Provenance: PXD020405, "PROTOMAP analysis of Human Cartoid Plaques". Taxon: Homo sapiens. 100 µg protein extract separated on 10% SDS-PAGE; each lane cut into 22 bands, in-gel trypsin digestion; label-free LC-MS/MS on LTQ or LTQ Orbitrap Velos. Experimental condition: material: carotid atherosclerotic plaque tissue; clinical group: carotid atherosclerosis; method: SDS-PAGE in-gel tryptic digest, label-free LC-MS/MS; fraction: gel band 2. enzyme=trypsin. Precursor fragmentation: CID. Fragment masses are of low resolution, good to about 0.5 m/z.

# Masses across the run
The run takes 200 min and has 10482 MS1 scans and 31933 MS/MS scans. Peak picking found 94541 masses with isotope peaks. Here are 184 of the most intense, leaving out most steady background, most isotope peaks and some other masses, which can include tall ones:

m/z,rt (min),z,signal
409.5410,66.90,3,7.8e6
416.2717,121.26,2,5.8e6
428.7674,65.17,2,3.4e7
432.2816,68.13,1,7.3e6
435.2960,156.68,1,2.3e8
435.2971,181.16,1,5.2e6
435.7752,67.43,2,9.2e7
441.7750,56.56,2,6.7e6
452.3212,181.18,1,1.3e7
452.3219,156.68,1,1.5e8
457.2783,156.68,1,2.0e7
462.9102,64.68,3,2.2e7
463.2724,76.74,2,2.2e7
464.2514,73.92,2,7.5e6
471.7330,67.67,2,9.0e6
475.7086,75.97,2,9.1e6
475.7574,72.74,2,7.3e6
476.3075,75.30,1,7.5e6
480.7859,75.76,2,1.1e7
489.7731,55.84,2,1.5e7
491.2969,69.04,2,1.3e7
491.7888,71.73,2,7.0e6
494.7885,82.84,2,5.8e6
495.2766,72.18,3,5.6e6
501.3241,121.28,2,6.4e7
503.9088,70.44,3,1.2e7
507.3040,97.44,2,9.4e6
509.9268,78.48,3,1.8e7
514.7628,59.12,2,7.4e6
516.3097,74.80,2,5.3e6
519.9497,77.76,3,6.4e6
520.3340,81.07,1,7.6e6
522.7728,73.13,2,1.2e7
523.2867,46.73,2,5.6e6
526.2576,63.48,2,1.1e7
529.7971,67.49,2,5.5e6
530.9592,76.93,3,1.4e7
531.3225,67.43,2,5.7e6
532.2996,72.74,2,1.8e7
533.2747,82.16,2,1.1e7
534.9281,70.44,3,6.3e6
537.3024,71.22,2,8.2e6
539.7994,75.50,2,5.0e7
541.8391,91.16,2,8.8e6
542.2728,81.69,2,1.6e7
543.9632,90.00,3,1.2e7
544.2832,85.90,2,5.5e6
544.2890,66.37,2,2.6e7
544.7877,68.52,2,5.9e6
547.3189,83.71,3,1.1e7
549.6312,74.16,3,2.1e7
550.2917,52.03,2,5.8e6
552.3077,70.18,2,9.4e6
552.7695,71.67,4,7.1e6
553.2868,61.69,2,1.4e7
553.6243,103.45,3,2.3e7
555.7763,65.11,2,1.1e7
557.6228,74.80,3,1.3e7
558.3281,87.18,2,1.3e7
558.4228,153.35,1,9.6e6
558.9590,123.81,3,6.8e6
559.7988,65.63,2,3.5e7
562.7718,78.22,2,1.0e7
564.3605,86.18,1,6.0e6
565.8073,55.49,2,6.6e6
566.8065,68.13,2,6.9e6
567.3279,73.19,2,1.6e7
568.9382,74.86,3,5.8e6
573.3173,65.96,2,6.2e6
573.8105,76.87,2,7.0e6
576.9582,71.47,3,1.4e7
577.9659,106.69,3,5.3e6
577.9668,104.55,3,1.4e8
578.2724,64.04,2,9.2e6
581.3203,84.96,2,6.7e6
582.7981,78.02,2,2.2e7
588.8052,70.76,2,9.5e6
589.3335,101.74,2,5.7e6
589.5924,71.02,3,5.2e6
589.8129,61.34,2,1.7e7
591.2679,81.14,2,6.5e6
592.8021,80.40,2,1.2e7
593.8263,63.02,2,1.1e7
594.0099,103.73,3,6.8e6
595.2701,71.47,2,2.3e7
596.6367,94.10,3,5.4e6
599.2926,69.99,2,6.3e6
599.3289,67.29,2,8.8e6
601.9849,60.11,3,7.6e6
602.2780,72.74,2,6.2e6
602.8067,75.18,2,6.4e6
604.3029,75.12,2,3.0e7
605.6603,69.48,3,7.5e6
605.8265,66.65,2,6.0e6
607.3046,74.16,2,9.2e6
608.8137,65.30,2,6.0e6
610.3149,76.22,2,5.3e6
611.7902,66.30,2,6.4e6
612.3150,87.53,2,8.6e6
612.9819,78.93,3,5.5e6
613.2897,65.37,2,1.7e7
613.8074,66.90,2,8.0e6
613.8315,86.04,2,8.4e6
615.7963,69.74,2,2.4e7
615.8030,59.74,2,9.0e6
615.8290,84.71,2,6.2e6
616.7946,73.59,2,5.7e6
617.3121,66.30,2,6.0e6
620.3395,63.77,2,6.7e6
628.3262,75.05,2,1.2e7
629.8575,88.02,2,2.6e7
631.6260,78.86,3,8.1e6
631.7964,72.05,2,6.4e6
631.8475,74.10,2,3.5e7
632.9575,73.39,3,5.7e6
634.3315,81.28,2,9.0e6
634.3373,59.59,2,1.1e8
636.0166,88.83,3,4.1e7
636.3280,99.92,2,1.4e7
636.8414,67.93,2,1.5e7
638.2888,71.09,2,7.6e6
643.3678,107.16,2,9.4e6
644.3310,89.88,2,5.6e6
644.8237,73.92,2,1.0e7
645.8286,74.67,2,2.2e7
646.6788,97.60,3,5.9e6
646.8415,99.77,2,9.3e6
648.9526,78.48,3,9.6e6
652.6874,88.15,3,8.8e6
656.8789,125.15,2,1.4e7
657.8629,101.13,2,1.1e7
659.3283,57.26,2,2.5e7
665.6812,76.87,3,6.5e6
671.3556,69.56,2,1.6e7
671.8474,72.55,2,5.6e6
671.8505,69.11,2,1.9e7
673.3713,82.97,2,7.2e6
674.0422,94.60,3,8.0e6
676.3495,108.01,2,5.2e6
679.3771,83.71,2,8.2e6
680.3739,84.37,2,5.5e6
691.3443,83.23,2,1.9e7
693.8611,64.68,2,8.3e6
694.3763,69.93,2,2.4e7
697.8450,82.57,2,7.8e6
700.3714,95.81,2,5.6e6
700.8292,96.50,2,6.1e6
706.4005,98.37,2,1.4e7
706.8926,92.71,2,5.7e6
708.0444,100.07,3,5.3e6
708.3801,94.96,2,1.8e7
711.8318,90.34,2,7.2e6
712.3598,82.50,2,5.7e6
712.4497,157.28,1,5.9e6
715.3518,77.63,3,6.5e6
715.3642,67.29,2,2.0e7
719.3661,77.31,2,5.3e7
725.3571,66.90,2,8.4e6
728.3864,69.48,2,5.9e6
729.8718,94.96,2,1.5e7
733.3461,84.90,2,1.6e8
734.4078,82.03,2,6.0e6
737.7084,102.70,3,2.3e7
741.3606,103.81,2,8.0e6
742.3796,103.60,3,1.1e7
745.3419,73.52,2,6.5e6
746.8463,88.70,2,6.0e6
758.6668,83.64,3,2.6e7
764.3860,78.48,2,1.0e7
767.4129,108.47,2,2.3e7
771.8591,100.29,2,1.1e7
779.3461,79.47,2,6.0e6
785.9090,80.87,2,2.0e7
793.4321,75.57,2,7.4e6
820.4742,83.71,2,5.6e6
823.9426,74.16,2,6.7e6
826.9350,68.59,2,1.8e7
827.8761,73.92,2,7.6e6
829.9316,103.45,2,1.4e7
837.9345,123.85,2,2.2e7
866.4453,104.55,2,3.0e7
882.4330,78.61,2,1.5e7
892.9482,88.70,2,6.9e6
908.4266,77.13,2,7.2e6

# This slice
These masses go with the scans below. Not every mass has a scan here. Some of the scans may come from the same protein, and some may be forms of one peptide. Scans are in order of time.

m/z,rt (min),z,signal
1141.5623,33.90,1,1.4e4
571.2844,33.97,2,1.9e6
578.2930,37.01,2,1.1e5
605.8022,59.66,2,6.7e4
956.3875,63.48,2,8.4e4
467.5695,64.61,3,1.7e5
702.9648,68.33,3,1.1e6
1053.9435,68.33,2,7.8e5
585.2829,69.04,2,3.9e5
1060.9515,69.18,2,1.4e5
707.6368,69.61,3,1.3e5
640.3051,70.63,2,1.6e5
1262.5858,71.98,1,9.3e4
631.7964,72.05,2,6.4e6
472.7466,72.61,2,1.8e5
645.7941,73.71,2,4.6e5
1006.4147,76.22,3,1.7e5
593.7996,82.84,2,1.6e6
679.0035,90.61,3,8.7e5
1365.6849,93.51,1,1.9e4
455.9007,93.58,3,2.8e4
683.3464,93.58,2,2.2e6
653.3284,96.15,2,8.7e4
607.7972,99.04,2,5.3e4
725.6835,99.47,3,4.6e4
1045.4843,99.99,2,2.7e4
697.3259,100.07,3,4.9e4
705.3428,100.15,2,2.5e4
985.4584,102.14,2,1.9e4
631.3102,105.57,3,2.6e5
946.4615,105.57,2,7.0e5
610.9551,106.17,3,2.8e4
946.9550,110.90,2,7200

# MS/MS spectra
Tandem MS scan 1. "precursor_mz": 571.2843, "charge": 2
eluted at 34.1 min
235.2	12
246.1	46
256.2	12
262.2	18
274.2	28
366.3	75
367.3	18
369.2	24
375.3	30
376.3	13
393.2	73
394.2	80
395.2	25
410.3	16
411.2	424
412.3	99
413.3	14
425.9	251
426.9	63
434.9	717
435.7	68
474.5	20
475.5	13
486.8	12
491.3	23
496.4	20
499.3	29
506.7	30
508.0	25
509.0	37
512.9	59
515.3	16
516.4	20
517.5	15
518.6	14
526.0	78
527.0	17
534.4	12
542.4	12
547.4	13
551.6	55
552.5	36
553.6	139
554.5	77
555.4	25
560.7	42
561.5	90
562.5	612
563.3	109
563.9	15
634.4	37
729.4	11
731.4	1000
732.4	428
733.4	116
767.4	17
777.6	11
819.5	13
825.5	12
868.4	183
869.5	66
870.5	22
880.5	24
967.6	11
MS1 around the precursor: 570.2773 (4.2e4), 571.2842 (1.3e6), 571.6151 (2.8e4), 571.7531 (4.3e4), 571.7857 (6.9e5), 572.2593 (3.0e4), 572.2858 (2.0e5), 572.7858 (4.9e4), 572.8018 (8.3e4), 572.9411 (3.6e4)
Putative IDs:
#1 C[Carbamidomethyl]LHPC[Carbamidomethyl]VISR: 99%
Labelled peaks: a2 = 246.1; b2 = 274.2; y6++ = 366.3; y3 = 375.3; b3-H2O = 393.2; b3-NH3 = 394.2; b3-NH3 isotope = 395.2; b3 = 411.2; b3 isotope = 412.3; y7-H2O++ = 425.9; y7++ = 434.9; y4 = 474.5; prec-H2O++ = 562.5; y5 = 634.4; y6 = 731.4; y6 isotope = 732.4; y7 = 868.4; y7 isotope = 869.5; b7 = 880.5

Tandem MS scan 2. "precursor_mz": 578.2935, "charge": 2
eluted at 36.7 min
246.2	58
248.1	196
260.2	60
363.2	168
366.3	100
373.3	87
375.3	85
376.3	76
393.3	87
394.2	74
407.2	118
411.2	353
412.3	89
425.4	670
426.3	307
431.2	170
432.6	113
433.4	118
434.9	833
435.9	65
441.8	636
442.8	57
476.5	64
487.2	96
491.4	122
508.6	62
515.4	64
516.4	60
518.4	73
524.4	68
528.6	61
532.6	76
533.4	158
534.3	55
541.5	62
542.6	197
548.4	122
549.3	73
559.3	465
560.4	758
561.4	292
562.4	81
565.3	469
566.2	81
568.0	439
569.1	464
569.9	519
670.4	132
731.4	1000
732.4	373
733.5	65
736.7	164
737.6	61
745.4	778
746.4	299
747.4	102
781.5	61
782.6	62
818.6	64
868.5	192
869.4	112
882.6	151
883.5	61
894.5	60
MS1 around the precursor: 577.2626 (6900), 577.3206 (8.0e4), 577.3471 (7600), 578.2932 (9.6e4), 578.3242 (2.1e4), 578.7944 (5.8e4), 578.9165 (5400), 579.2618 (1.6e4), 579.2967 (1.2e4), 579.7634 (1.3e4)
Against scan 1, the neutral mass is about 14.02 Da heavier. The peaks in common include scan 1's y3, y6, y6++, y7 and y7++. Moved by the same mass: scan 1's b3 to 425.4, b7 to 894.5.
Putative IDs:
#1 C[Propionamide]LHPC[Carbamidomethyl]VISR: 55%
Labelled peaks: a2 = 260.2; y6++ = 366.3; y3 = 375.3; b3-H2O = 407.2; b3 = 425.4; y7++ = 434.9; y8++ or b8++ = 491.4; prec-H2O++ = 569.1; y6 = 731.4; y6 isotope = 732.4; b6 = 781.5; y7 = 868.5; y7 isotope = 869.4; b7 = 894.5

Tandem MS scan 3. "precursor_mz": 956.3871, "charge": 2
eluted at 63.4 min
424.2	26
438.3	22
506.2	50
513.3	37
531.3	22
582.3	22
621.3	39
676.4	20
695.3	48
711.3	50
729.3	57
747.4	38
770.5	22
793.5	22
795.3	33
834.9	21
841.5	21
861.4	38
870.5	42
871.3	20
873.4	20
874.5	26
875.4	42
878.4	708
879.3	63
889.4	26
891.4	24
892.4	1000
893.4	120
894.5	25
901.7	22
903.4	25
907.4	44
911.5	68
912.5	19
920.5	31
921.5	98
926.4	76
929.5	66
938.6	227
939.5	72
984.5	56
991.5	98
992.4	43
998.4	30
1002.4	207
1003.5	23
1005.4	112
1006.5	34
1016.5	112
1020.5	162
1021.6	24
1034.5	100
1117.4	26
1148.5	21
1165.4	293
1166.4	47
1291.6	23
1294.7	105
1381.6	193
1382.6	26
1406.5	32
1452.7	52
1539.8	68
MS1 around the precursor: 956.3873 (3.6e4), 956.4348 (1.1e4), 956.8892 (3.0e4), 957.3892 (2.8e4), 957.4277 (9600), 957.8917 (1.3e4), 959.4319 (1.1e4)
Putative IDs:
#1 ATAESASEC[Carbamidomethyl]LPC[Propionamide]DC[Carbamidomethyl]NGR: 90%
Labelled peaks: y4 = 506.2; b6-H2O = 513.3; b6 = 531.3; y5 = 621.3; b8-H2O = 729.3; b8 = 747.4; y13++ = 770.5; y6 = 795.3; y14++ = 834.9; y15++ = 870.5; b9-H2O = 889.4; y7 = 892.4; y7 isotope = 893.4; b9 = 907.4; b10-H2O = 1002.4; b10-H2O isotope = 1003.5; y8 = 1005.4; y8 isotope = 1006.5; b10 = 1020.5; b10 isotope = 1021.6; b11 = 1117.4; y9-NH3 = 1148.5; y9 = 1165.4; y9 isotope = 1166.4; b12 = 1291.6; y10 = 1294.7; y11 = 1381.6; y11 isotope = 1382.6; b13 = 1406.5; y12 = 1452.7

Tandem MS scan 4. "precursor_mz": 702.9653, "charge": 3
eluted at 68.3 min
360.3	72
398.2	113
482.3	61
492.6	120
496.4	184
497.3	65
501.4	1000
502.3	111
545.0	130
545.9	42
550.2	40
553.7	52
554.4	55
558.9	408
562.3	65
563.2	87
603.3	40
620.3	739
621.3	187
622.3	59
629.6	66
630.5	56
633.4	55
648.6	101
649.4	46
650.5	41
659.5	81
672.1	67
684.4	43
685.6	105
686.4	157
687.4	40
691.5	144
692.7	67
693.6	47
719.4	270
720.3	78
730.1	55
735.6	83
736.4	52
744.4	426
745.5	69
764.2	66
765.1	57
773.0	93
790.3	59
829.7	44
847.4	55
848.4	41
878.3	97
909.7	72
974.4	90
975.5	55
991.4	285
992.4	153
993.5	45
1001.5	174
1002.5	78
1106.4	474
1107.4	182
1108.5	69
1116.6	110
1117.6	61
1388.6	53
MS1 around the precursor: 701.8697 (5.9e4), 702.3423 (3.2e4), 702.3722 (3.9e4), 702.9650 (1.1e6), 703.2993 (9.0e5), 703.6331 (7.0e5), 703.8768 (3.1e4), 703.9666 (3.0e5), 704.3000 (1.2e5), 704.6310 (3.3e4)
Putative IDs:
#1 LC[Carbamidomethyl]QC[Carbamidomethyl]SDNIDPNAVGNC[Carbamidomethyl]NR: 99%
Labelled peaks: y6++ = 360.3; b8++ = 496.4; y9++ = 501.4; b9++ = 553.7; y10++ = 558.9; b4 = 562.3; y4 = 563.2; y5 = 620.3; b11++ = 659.5; y6 = 719.4; y6 isotope = 720.3; b13++ = 744.4; b6 = 764.2; b14++ = 773.0; y7 = 790.3; b7 = 878.3; b8-NH3 = 974.4; b8-NH3 isotope = 975.5; b8 = 991.4; b8 isotope = 992.4; y9 = 1001.5; y9 isotope = 1002.5; b9 = 1106.4; b9 isotope = 1107.4; y10 = 1116.6; y10 isotope = 1117.6; b12 = 1388.6

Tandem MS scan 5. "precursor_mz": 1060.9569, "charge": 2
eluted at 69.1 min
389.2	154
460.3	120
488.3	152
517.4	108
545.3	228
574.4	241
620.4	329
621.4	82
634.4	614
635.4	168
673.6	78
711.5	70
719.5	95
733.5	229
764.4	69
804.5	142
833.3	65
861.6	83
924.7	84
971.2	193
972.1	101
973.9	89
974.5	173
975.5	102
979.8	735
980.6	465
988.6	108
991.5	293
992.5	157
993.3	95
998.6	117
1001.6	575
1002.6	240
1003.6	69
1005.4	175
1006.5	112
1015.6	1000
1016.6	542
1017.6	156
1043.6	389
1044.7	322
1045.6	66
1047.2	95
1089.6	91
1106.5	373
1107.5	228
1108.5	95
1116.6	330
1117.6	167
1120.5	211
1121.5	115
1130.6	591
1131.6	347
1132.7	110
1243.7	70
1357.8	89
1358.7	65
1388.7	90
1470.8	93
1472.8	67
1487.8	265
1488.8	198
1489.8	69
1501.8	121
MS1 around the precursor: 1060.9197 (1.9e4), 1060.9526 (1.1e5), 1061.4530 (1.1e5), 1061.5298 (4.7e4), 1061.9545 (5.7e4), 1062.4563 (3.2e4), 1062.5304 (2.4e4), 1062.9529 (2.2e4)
Putative IDs:
#1 LC[Carbamidomethyl]QC[Carbamidomethyl]SDNIDPNAVGNC[Propionamide]NR: 35%
Labelled peaks: b4-NH3 = 545.3; y5 = 634.4; y5 isotope = 635.4; y6 = 733.5; b6 = 764.4; y7 = 804.5; y16++ = 924.7; b8-NH3 = 974.5; b8-NH3 isotope = 975.5; b8 = 991.5; b8 isotope = 992.5; y9-NH3 = 998.6; y9 = 1015.6; y9 isotope = 1016.6; b9-NH3 = 1089.6; b9 = 1106.5; b9 isotope = 1107.5; y10 = 1130.6; y10 isotope = 1131.6; y11 = 1243.7; y12 = 1357.8; y12 isotope = 1358.7; b12 = 1388.7; y13 = 1472.8; b13 = 1487.8; b13 isotope = 1488.8

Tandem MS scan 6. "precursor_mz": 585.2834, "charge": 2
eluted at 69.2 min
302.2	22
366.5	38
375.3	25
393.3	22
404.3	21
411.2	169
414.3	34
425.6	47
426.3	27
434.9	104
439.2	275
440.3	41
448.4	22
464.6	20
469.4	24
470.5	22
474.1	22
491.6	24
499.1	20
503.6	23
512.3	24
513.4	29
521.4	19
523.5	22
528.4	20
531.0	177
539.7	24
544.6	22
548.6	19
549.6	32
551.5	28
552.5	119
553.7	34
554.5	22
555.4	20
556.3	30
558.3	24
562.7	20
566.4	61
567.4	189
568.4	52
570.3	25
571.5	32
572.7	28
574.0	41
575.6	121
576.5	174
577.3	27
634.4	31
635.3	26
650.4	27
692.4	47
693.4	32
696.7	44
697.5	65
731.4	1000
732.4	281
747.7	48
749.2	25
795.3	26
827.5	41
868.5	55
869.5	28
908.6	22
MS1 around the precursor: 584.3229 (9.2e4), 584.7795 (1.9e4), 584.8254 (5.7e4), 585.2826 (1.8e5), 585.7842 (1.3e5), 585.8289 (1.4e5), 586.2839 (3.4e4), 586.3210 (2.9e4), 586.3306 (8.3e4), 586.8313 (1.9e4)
Relative to scan 1, the neutral mass is about 28.00 Da heavier. Recurring here: scan 1's y3, y5, y6, y7 and y7++. Moved by the same mass: scan 1's b2 to 302.2, b3 to 439.2, b7 to 908.6.
Putative IDs:
#1 [Formyl]-C[Carbamidomethyl]LHPC[Carbamidomethyl]VISR: 90%
Labelled peaks: b2 = 302.2; y3 = 375.3; a3 = 411.2; y7++ = 434.9; b3 = 439.2; b3 isotope = 440.3; prec-H2O++ = 576.5; y5 = 634.4; y6 = 731.4; y6 isotope = 732.4; b6 = 795.3; y7 = 868.5; y7 isotope = 869.5; b7 = 908.6

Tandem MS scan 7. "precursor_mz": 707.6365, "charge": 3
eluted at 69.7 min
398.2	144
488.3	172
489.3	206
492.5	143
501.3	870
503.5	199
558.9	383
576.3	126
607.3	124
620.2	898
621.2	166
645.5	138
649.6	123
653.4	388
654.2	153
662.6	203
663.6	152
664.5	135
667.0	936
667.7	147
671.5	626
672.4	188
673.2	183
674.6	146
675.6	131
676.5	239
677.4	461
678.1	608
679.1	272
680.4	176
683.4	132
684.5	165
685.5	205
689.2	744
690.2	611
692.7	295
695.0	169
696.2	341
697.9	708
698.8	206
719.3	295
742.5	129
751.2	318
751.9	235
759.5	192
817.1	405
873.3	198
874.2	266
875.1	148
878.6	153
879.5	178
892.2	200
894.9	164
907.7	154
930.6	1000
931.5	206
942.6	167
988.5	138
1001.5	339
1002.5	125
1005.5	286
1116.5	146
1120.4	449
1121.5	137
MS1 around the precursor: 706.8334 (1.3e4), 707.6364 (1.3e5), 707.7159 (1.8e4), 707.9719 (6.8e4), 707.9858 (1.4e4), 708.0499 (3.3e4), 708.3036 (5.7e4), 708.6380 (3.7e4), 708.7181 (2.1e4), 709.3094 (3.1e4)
Putative IDs: no peptide assigned

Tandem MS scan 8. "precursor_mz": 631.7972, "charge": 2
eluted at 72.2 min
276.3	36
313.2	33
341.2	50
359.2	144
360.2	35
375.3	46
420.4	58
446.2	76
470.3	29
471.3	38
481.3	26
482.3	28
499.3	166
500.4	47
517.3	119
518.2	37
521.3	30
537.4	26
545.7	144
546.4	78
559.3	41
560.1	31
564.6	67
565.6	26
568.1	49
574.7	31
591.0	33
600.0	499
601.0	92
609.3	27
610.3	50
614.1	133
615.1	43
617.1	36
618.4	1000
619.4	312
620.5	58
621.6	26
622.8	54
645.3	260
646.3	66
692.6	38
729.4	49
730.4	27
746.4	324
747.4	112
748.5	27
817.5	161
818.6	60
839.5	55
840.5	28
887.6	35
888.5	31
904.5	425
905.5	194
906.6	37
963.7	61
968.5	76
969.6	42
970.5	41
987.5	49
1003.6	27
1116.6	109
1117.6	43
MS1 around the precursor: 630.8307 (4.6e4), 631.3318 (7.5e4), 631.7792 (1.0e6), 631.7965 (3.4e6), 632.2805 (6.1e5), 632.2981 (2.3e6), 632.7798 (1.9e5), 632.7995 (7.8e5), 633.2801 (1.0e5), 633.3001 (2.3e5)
Putative IDs:
#1 DGWSAQPTC[Carbamidomethyl]IK: 99%
Labelled peaks: b3-H2O = 341.2; b3 = 359.2; b3 isotope = 360.2; y3 = 420.4; b4 = 446.2; b5-H2O = 499.3; b5-H2O isotope = 500.4; b5 = 517.3; b5 isotope = 518.2; y4 = 521.3; y9++ = 545.7; y5 = 618.4; y5 isotope = 619.4; b6 = 645.3; b6 isotope = 646.3; y6-NH3 = 729.4; y6-NH3 isotope = 730.4; y6 = 746.4; y6 isotope = 747.4; y7 = 817.5; y7 isotope = 818.6; y8 = 904.5; y8 isotope = 905.5; b10 = 1116.6; b10 isotope = 1117.6

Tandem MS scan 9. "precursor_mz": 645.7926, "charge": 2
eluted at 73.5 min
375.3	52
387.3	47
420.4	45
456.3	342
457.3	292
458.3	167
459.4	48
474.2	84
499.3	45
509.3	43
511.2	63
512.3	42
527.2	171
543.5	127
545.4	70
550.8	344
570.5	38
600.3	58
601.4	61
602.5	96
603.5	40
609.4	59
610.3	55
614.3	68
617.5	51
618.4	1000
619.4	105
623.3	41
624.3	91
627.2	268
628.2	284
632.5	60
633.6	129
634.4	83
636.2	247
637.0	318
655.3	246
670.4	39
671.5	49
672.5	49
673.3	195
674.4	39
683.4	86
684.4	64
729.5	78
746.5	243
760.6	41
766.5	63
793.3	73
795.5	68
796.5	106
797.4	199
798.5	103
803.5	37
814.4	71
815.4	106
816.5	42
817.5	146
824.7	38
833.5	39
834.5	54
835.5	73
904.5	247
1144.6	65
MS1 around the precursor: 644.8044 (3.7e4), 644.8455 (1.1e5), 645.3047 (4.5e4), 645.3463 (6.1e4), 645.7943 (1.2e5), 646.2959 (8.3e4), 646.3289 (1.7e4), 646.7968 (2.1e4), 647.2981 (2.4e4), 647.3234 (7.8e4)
Against scan 8, this peptide measures about 27.99 Da heavier. Shared peaks include scan 8's y3, y5, y6, y7 and y8. Moved by the same mass: that scan's b3 to 387.3, b4 to 474.2, b6 to 673.3, b10 to 1144.6.
Putative IDs:
#1 [Formyl]-DGWSAQPTC[Carbamidomethyl]IK: 85%
Labelled peaks: b3 = 387.3; y3 = 420.4; b4-H2O = 456.3; b4 = 474.2; b5-H2O = 527.2; y5-H2O = 600.3; y5-NH3 = 601.4; y5 = 618.4; y5 isotope = 619.4; prec-H2O++ = 637.0; b6-H2O = 655.3; b6 = 673.3; b6 isotope = 674.4; y6-NH3 = 729.5; y6 = 746.5; y7 = 817.5; y8 = 904.5; b10 = 1144.6

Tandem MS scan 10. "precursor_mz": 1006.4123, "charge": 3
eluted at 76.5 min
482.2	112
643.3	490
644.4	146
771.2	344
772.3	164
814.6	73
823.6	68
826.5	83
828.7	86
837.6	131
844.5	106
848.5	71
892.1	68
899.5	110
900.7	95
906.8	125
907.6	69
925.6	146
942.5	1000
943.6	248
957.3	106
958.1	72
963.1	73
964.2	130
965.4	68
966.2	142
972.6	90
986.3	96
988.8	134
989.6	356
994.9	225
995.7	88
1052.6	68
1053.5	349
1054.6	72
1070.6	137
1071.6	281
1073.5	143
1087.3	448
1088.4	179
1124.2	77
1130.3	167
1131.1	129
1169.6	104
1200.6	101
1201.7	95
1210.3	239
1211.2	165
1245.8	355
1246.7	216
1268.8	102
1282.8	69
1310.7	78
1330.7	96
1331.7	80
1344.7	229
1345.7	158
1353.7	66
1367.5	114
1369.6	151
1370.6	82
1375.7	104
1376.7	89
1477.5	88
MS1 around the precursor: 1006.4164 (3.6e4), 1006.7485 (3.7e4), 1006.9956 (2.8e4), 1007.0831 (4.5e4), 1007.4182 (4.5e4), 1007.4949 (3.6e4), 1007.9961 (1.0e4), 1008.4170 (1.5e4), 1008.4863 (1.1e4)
Putative IDs:
#1 LGNNEAC[Carbamidomethyl]SSC[Carbamidomethyl]HC[Carbamidomethyl]SPVGSLSTQC[Propionamide]DSYGR: 85%
Labelled peaks: y4 = 482.2; y6 = 771.2; y6 isotope = 772.3; y15++ = 814.6; b15++ = 837.6; y7 = 899.5; b18++ = 966.2; y9 = 1087.3; y9 isotope = 1088.4; b21++ = 1124.2; y20++ = 1130.3; y10 = 1200.6; y10 isotope = 1201.7; y22++ = 1245.8; b23++ = 1268.8; y12 = 1344.7; y12 isotope = 1345.7; y24++ = 1367.5; b13 = 1477.5

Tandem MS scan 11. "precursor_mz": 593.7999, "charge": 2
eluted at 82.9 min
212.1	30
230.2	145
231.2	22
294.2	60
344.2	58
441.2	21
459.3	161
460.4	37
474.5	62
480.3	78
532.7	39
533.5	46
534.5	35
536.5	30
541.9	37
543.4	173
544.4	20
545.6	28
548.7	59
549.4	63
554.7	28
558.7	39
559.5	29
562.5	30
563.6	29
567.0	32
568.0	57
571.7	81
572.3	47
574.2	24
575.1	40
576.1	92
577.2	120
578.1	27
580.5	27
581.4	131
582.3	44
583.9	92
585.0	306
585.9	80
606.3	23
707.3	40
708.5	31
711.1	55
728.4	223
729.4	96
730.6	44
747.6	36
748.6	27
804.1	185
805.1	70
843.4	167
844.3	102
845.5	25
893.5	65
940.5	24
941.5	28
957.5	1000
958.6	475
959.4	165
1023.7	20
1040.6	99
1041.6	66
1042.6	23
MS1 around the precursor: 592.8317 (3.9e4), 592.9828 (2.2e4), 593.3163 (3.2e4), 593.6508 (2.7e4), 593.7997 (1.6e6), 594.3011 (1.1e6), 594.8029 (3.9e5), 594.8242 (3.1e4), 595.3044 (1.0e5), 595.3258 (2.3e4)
Putative IDs:
#1 TKNDFTWFK: 99%
Labelled peaks: b2-H2O = 212.1; b2 = 230.2; y2 = 294.2; b3 = 344.2; b4-H2O = 441.2; b4 = 459.3; b4 isotope = 460.4; y3 = 480.3; y8++ = 543.4; y4 = 581.4; y4 isotope = 582.3; prec-H2O++ = 585.0; b5 = 606.3; b6 = 707.3; y5 = 728.4; y5 isotope = 729.4; y6 = 843.4; y6 isotope = 844.3; b7 = 893.5; y7-NH3 = 940.5; y7 = 957.5; y7 isotope = 958.6; b8 = 1040.6; b8 isotope = 1041.6

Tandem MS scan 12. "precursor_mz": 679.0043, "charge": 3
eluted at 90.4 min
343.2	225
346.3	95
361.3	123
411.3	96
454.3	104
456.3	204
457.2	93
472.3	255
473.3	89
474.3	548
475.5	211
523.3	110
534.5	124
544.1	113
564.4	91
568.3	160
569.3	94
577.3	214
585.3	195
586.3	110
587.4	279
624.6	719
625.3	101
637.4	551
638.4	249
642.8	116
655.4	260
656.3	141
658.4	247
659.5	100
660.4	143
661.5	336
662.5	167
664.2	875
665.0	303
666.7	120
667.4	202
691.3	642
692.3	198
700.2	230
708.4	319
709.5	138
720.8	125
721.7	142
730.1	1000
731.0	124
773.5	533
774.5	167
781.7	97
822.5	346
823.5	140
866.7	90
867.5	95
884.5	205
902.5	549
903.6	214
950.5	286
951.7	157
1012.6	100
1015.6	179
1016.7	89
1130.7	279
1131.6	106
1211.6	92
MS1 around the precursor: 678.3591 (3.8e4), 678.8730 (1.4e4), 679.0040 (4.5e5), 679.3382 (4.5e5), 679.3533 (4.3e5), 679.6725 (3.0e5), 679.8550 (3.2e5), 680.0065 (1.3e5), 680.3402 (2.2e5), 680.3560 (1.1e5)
Putative IDs: unidentified

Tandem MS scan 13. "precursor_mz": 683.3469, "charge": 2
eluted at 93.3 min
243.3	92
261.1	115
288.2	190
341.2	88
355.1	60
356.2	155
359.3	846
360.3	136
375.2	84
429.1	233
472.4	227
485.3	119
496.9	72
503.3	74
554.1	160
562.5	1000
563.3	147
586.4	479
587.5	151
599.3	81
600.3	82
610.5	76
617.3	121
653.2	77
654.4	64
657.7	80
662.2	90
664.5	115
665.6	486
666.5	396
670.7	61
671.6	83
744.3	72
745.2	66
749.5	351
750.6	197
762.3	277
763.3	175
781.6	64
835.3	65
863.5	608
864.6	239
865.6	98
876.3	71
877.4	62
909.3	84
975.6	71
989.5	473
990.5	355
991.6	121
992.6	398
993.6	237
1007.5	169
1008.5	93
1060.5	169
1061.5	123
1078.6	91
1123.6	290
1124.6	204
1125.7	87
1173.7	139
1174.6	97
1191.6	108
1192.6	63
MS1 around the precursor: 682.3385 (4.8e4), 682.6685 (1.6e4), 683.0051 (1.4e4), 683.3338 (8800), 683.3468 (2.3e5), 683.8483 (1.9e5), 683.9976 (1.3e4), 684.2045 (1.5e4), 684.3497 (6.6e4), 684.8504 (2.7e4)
Putative IDs:
#1 EIMENYNIALR: 99%
Labelled peaks: b2 = 243.3; y2 = 288.2; y3-H2O = 341.2; b3-H2O = 356.2; y3 = 359.3; y3 isotope = 360.3; y6++ = 375.2; y4 = 472.4; b4-H2O = 485.3; y8++ = 496.9; b4 = 503.3; y9++ = 562.5; y5 = 586.4; y5 isotope = 587.5; b5-H2O = 599.3; b5-NH3 = 600.3; b5 = 617.3; y6 = 749.5; y6 isotope = 750.6; b6-H2O = 762.3; y7 = 863.5; y7 isotope = 864.6; b7-H2O = 876.3; y8-NH3 = 975.6; b8-H2O = 989.5; b8-H2O isotope = 990.5; y8 = 992.6; y8 isotope = 993.6; b8 = 1007.5; b8 isotope = 1008.5; b9-H2O = 1060.5; b9 = 1078.6; y9 = 1123.6; y9 isotope = 1124.6; b10-H2O = 1173.7; b10 = 1191.6; b10 isotope = 1192.6

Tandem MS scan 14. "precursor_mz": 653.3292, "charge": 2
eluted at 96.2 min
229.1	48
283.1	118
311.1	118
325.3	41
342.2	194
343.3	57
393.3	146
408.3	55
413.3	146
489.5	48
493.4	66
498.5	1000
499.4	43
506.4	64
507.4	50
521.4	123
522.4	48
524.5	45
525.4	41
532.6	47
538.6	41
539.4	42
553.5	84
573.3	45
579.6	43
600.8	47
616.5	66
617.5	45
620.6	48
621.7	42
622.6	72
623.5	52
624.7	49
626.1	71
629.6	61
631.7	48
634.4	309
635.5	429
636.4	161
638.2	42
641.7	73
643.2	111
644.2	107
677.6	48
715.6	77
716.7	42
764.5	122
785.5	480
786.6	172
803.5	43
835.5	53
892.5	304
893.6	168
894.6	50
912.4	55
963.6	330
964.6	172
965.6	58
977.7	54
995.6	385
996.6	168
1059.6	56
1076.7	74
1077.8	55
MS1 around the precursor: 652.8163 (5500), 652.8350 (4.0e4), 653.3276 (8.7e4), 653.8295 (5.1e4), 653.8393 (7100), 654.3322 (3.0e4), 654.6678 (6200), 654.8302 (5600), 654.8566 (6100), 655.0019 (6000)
Putative IDs:
#1 NN[Deamidated]LAGAEELFAR: 15%
#2 NNLAGAEELFAR at M+1: 15%
#3 N[Deamidated]NLAGAEELFAR: 10%
Labelled peaks (first sequence): y2-NH3 = 229.1; b3-H2O = 325.3; b3 = 343.3; y3 = 393.3; y4 = 506.4; y5 = 635.5; y5 isotope = 636.4; y6 = 764.5; y7 = 835.5; y8 = 892.5; y8 isotope = 893.6; y9 = 963.6; y9 isotope = 964.6; y10-NH3 = 1059.6; y10 = 1076.7; y10 isotope = 1077.8

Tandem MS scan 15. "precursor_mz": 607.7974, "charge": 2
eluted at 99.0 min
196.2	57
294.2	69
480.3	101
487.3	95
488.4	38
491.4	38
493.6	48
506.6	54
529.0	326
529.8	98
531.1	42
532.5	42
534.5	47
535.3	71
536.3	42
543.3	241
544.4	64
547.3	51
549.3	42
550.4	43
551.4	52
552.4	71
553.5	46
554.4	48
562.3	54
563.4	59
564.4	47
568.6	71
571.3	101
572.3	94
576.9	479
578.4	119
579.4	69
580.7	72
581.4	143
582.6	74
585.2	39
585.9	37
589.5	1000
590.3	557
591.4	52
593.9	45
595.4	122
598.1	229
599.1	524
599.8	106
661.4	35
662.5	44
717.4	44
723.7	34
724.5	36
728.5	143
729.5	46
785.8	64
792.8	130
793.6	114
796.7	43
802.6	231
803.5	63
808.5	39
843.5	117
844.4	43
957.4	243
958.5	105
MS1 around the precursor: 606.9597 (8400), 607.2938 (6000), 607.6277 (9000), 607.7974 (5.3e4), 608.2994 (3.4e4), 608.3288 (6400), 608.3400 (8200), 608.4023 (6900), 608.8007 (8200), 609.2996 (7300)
Compared with scan 11, the neutral mass is about 28.00 Da heavier. The peaks in common include that scan's y2, y3, y4, y5, y6, y7 and y8++. Shifted by that mass: that scan's b4 to 487.3.
Putative IDs:
#1 [Formyl]-TKNDFTWFK: 85%
Labelled peaks: y2 = 294.2; y3 = 480.3; b4 = 487.3; b4 isotope = 488.4; y8++ = 543.3; y4-H2O = 563.4; y4 = 581.4; prec-H2O++ = 599.1; b6-H2O = 717.4; y5 = 728.5; y5 isotope = 729.5; y6 = 843.5; y6 isotope = 844.4; y7 = 957.4; y7 isotope = 958.5

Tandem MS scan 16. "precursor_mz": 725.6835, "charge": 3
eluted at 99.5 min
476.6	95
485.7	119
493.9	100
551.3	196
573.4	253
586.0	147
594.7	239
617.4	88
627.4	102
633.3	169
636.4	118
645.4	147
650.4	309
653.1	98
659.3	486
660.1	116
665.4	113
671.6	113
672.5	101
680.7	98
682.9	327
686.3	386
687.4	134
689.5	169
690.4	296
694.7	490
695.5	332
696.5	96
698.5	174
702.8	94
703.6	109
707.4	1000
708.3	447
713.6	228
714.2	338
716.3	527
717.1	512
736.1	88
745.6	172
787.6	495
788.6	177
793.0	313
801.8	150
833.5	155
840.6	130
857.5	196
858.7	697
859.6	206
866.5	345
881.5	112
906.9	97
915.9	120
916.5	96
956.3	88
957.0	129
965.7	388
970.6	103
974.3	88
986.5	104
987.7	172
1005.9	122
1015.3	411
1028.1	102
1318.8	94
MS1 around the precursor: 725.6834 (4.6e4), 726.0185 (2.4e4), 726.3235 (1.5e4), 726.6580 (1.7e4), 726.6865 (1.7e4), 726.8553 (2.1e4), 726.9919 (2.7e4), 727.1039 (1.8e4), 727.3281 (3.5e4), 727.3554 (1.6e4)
Putative IDs:
#1 C[Carbamidomethyl]E[Methyl]VM[Oxidation]HGIEDSEATLEVVVK: 80%
Labelled peaks: b8++ = 493.9; b9++ = 551.3; y5 = 573.4; b10++ = 594.7; b11-H2O++ = 650.4; b11++ = 659.3; b12++ = 694.7; y13++ = 716.3; b13++ = 745.6; y7 = 787.6; y7 isotope = 788.6; b14-H2O++ = 793.0; b14++ = 801.8; y8-H2O = 840.6; b7 = 857.5; y8 = 858.7; y8 isotope = 859.6; b15++ = 866.5; b16-H2O++ = 906.9; b16++ = 915.9; b17++ = 965.7; y9-NH3 = 970.6; b8 = 986.5; y9 = 987.7; b18++ = 1015.3; y12 = 1318.8

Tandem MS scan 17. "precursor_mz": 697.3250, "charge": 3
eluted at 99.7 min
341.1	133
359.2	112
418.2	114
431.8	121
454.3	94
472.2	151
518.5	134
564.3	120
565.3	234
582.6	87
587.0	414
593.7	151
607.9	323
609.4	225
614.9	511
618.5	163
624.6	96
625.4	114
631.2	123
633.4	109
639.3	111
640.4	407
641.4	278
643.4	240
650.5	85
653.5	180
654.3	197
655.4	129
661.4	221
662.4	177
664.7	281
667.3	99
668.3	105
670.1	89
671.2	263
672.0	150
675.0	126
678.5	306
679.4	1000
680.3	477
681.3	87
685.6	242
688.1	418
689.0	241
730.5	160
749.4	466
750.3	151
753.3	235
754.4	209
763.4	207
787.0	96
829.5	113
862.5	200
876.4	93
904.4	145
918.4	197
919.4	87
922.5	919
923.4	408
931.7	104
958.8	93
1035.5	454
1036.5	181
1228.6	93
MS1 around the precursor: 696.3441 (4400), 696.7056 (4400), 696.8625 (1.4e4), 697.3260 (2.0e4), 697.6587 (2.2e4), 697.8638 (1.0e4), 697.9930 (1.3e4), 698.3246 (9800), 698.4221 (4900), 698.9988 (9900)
Putative IDs:
#1 ATGQC[Carbamidomethyl]LC[Propionamide]LPNVIGQNC[Carbamidomethyl]DR: 40%
Labelled peaks: b4-NH3 = 341.1; y7++ = 431.8; y4 = 564.3; b10++ = 565.3; y10++ = 587.0; b11++ = 614.9; b6 = 631.2; y11++ = 643.4; y12++ = 730.5; y6 = 749.4; y6 isotope = 750.3; y13++ = 787.0; y7 = 862.5; b8 = 918.4; b8 isotope = 919.4; b11 = 1228.6

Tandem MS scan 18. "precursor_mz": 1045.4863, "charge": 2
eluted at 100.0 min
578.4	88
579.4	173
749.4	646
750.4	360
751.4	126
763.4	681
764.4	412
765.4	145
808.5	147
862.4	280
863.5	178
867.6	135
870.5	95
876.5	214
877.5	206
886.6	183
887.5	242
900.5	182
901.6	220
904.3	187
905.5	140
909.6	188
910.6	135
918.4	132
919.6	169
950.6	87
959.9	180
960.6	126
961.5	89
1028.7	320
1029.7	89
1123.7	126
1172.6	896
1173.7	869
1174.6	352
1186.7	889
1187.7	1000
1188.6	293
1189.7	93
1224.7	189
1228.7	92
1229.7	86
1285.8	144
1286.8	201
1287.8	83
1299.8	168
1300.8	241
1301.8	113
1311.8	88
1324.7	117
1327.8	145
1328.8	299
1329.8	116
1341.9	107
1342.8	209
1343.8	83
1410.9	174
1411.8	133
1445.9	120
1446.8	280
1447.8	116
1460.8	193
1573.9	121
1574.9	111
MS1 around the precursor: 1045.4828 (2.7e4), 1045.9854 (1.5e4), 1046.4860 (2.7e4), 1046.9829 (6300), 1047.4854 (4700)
Putative IDs:
#1 ATGQC[Carbamidomethyl]LC[Propionamide]LPNVIGQNC[Carbamidomethyl]DR: 35%
Labelled peaks: y6 = 749.4; y6 isotope = 750.4; y7 = 862.4; y7 isotope = 863.5; b8-H2O = 900.5; b8-NH3 = 901.6; b8 = 918.4; y10 = 1172.6; b11 = 1228.7; b11 isotope = 1229.7; y11 = 1285.8; b12-NH3 = 1324.7; b12 = 1341.9

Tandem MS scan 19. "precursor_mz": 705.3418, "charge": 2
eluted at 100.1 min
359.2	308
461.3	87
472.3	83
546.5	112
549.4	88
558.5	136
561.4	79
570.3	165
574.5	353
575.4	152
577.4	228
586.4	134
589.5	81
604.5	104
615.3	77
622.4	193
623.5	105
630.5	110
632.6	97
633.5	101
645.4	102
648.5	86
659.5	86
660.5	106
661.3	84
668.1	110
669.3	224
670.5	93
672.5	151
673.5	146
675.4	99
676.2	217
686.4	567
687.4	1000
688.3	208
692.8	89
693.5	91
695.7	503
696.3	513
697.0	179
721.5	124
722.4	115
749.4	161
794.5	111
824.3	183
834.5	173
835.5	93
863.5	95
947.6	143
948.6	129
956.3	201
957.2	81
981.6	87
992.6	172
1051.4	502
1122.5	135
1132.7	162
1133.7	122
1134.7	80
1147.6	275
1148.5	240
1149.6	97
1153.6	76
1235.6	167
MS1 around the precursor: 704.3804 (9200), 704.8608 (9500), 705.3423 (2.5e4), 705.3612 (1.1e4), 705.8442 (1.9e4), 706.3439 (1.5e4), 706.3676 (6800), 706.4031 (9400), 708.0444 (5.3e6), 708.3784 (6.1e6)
Relative to scan 13, this peptide measures about 43.99 Da heavier. Recurring here: that scan's y3, y4, y5, y6, y7 and y8. Shifted by that mass: that scan's b8 to 1051.4, b9 to 1122.5.
Putative IDs:
#1 [Formyl]-EIM[Oxidation]ENYNIALR: 85%
Labelled peaks: y3 = 359.2; y4 = 472.3; y9-H2O++ = 561.4; y9++ = 570.3; y5 = 586.4; prec-H2O++ = 696.3; y6 = 749.4; b6 = 824.3; y7 = 863.5; y8 = 992.6; b8 = 1051.4; b9 = 1122.5; b10 or y10-NH3 = 1235.6

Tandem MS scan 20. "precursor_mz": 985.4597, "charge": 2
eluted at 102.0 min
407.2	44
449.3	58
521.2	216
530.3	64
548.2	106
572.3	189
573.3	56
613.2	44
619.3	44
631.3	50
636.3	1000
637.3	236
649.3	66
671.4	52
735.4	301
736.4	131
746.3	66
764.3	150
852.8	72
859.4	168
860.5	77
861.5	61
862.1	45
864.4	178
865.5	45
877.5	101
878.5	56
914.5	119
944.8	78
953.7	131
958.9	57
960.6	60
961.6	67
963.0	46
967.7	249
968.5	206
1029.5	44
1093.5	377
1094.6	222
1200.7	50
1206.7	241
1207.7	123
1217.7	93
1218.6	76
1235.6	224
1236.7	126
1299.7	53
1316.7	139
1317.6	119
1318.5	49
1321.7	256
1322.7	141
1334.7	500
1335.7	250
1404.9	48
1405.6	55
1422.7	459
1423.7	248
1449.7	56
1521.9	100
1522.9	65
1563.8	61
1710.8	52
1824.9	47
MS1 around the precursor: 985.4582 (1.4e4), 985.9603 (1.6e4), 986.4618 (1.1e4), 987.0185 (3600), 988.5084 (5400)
Putative IDs:
#1 TFAEVTDLDNEVN[Deamidated]NM[Oxidation]LK: 90%
#2 TFAEVTDLDNEVNN[Deamidated]M[Oxidation]LK: 10%
The doubt is over which residue is modified.
Labelled peaks (first sequence): y3 = 407.2; b4 = 449.3; y4 = 521.2; b5-H2O = 530.3; b5 = 548.2; y5-NH3 = 619.3; b6-H2O = 631.3; y5 = 636.3; y5 isotope = 637.3; b6 = 649.3; y6 = 735.4; b7-H2O = 746.3; b7 = 764.3; b8-H2O = 859.4; y7 = 864.4; y7 isotope = 865.5; b8 = 877.5; b8 isotope = 878.5; y9 = 1093.5; y9 isotope = 1094.6; y10 = 1206.7; y10 isotope = 1207.7; b11-H2O = 1217.7; b11 = 1235.6; b11 isotope = 1236.7; b12-H2O = 1316.7; y11 = 1321.7; y11 isotope = 1322.7; b12 = 1334.7; b12 isotope = 1335.7; y12-NH3 = 1405.6; y12 = 1422.7; y12 isotope = 1423.7; b13 = 1449.7; y13 = 1521.9; y13 isotope = 1522.9; b14 = 1563.8; b15 = 1710.8

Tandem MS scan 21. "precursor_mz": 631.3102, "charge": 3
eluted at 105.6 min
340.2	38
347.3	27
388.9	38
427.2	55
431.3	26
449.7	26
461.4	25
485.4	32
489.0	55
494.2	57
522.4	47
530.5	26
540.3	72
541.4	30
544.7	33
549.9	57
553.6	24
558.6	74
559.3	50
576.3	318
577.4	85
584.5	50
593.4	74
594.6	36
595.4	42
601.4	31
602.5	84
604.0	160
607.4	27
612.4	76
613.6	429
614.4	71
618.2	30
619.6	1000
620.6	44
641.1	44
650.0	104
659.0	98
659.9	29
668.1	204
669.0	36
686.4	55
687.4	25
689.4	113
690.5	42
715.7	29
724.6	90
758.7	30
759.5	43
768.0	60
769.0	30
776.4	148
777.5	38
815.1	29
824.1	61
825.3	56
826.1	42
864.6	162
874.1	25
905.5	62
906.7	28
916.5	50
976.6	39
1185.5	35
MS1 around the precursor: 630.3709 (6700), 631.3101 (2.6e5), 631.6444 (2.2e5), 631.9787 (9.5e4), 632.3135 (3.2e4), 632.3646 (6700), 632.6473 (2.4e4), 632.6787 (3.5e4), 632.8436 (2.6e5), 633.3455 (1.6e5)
Putative IDs:
#1 ELDSLQTEAESLDNTVK: 99%
Labelled peaks: b3-H2O = 340.2; y3 = 347.3; b4-H2O = 427.2; y4 = 461.4; y9++ = 489.0; b5-H2O = 540.3; b5-H2O isotope = 541.4; y5 = 576.3; y5 isotope = 577.4; b11++ = 602.5; y11++ = 604.0; b12-H2O++ = 650.0; b12++ or y12-H2O++ = 659.0; y12++ = 668.1; b6 = 686.4; b6 isotope = 687.4; y6 = 689.4; y6 isotope = 690.5; y13++ = 724.6; y14++ = 768.0; y7 = 776.4; y7 isotope = 777.5; b16-H2O++ = 864.6; y8 = 905.5; y8 isotope = 906.7; b8 = 916.5; y9 = 976.6

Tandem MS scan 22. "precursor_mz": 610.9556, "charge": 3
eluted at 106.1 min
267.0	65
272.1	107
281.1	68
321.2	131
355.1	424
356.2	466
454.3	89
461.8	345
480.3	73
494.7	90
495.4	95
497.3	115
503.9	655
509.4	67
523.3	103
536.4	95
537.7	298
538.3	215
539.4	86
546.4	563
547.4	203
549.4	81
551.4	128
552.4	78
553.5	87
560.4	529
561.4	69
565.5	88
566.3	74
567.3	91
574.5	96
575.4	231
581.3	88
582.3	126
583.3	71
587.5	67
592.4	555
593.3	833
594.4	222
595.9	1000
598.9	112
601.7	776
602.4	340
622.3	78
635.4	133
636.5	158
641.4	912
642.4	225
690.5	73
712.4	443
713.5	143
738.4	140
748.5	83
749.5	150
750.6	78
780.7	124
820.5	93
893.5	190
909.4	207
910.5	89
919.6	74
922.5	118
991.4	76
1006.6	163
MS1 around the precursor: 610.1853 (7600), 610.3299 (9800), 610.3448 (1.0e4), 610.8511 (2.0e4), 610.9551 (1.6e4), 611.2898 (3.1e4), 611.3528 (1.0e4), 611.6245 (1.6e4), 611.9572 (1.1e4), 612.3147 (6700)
Putative IDs:
#1 C[Pyro-carbamidomethyl]KDGFFGNPLAPNPADK: 35%
Labelled peaks: b2 = 272.1; y6++ = 321.2; y9++ = 461.8; b9++ = 503.9; b10-H2O++ = 551.4; b10++ = 560.4; b11++ = 595.9; b12-H2O++ = 635.4; y6 = 641.4; y6 isotope = 642.4; y7 = 712.4; y7 isotope = 713.5; b6 = 738.4; y15++ = 780.7; b8 = 909.4; b8 isotope = 910.5; y9 = 922.5; b9 = 1006.6

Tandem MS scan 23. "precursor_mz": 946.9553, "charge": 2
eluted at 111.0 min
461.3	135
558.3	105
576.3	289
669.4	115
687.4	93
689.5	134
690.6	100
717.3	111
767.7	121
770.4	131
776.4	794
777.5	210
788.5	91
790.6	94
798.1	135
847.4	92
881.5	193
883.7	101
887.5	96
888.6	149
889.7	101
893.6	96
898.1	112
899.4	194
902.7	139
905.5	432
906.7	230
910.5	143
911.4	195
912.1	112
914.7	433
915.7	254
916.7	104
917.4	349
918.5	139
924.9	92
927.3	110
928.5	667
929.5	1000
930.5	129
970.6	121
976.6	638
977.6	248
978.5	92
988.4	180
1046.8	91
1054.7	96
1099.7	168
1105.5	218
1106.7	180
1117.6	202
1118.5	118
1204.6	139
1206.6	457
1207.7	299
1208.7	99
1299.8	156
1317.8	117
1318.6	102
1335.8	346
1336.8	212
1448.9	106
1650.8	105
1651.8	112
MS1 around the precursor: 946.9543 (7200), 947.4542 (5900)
Relative to scan 21, the neutral mass is about 0.99 Da heavier. Shared peaks include that scan's y4, y5, y6, y7, y8 and y9.
Putative IDs:
#1 ELDSLQ[Deamidated]TEAESLDNTVK: 99%
Labelled peaks: y4 = 461.3; b5 = 558.3; y5 = 576.3; b6-H2O = 669.4; b6 = 687.4; y6 = 689.5; b7-H2O = 770.4; y7 = 776.4; y7 isotope = 777.5; b7 = 788.5; y8-H2O = 887.5; b8-H2O = 899.4; y8 = 905.5; y8 isotope = 906.7; b8 = 917.4; b8 isotope = 918.5; y9 = 976.6; y9 isotope = 977.6; b9 = 988.4; y10 = 1105.5; y10 isotope = 1106.7; b10 = 1117.6; b10 isotope = 1118.5; b11 = 1204.6; y11 = 1206.6; y11 isotope = 1207.7; y12 = 1335.8; y12 isotope = 1336.8; y15 = 1650.8; y15 isotope = 1651.8

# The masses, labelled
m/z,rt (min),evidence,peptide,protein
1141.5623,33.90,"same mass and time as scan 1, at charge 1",C[Carbamidomethyl]LHPC[Carbamidomethyl]VISR,CFH (or a close relative)
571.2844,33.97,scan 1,C[Carbamidomethyl]LHPC[Carbamidomethyl]VISR,CFH (or a close relative)
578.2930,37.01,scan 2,C[Propionamide]LHPC[Carbamidomethyl]VISR (uncertain),"CFH (or a close relative), if the peptide is right"
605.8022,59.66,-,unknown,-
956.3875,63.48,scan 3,ATAESASEC[Carbamidomethyl]LPC[Propionamide]DC[Carbamidomethyl]NGR,LAMC1
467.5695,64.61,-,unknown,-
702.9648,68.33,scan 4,LC[Carbamidomethyl]QC[Carbamidomethyl]SDNIDPNAVGNC[Carbamidomethyl]NR,LAMC1
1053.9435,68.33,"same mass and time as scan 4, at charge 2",LC[Carbamidomethyl]QC[Carbamidomethyl]SDNIDPNAVGNC[Carbamidomethyl]NR,LAMC1
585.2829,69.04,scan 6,[Formyl]-C[Carbamidomethyl]LHPC[Carbamidomethyl]VISR,CFH (or a close relative)
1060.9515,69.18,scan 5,LC[Carbamidomethyl]QC[Carbamidomethyl]SDNIDPNAVGNC[Propionamide]NR (only a guess),"LAMC1, if the peptide is right"
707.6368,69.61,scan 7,unknown,-
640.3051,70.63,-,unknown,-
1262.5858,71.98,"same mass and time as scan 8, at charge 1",DGWSAQPTC[Carbamidomethyl]IK,CFH
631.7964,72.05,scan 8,DGWSAQPTC[Carbamidomethyl]IK,CFH
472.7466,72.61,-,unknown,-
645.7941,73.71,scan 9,[Formyl]-DGWSAQPTC[Carbamidomethyl]IK,CFH
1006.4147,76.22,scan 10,LGNNEAC[Carbamidomethyl]SSC[Carbamidomethyl]HC[Carbamidomethyl]SPVGSLSTQC[Propionamide]DSYGR,LAMC1
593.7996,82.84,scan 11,TKNDFTWFK,CFH
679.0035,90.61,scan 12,unknown,-
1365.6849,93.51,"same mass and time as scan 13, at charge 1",EIMENYNIALR,CFH (or a close relative)
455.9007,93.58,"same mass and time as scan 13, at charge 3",EIMENYNIALR,CFH (or a close relative)
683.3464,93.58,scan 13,EIMENYNIALR,CFH (or a close relative)
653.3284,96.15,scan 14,NN[Deamidated]LAGAEELFAR (only a guess),"CLTC, if the peptide is right"
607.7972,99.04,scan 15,[Formyl]-TKNDFTWFK,CFH
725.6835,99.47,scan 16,C[Carbamidomethyl]E[Methyl]VM[Oxidation]HGIEDSEATLEVVVK (uncertain),"ACAN, if the peptide is right"
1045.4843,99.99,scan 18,ATGQC[Carbamidomethyl]LC[Propionamide]LPNVIGQNC[Carbamidomethyl]DR (only a guess),"LAMB1, if the peptide is right"
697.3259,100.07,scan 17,ATGQC[Carbamidomethyl]LC[Propionamide]LPNVIGQNC[Carbamidomethyl]DR (only a guess),"LAMB1, if the peptide is right"
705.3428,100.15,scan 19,[Formyl]-EIM[Oxidation]ENYNIALR,CFH (or a close relative)
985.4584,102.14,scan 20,TFAEVTDLDNEVN[Deamidated]NM[Oxidation]LK (site uncertain),LAMC1
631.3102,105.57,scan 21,ELDSLQTEAESLDNTVK,LAMB1
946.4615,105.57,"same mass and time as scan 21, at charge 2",ELDSLQTEAESLDNTVK,LAMB1
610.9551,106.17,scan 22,C[Pyro-carbamidomethyl]KDGFFGNPLAPNPADK (only a guess),"LAMC1, if the peptide is right"
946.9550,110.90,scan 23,ELDSLQ[Deamidated]TEAESLDNTVK,LAMB1

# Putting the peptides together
- Scans 1, 6, 8, 9, 11, 13, 15 and 19: 4 peptides of Complement factor H (CFH, P08603). These scans cover residues 497-507, 519-527 and 1163-1182 of its 1231 residues. 2 of the peptides could also come from a close relative. Scan 2 may belong here too.
- Scans 3, 4, 10 and 20: 4 peptides of Laminin subunit gamma-1 (LAMC1, P11047). These scans cover residues 331-347, 389-415, 827-844 and 1450-1466 of its 1609 residues. Scans 5 and 22 may belong here too.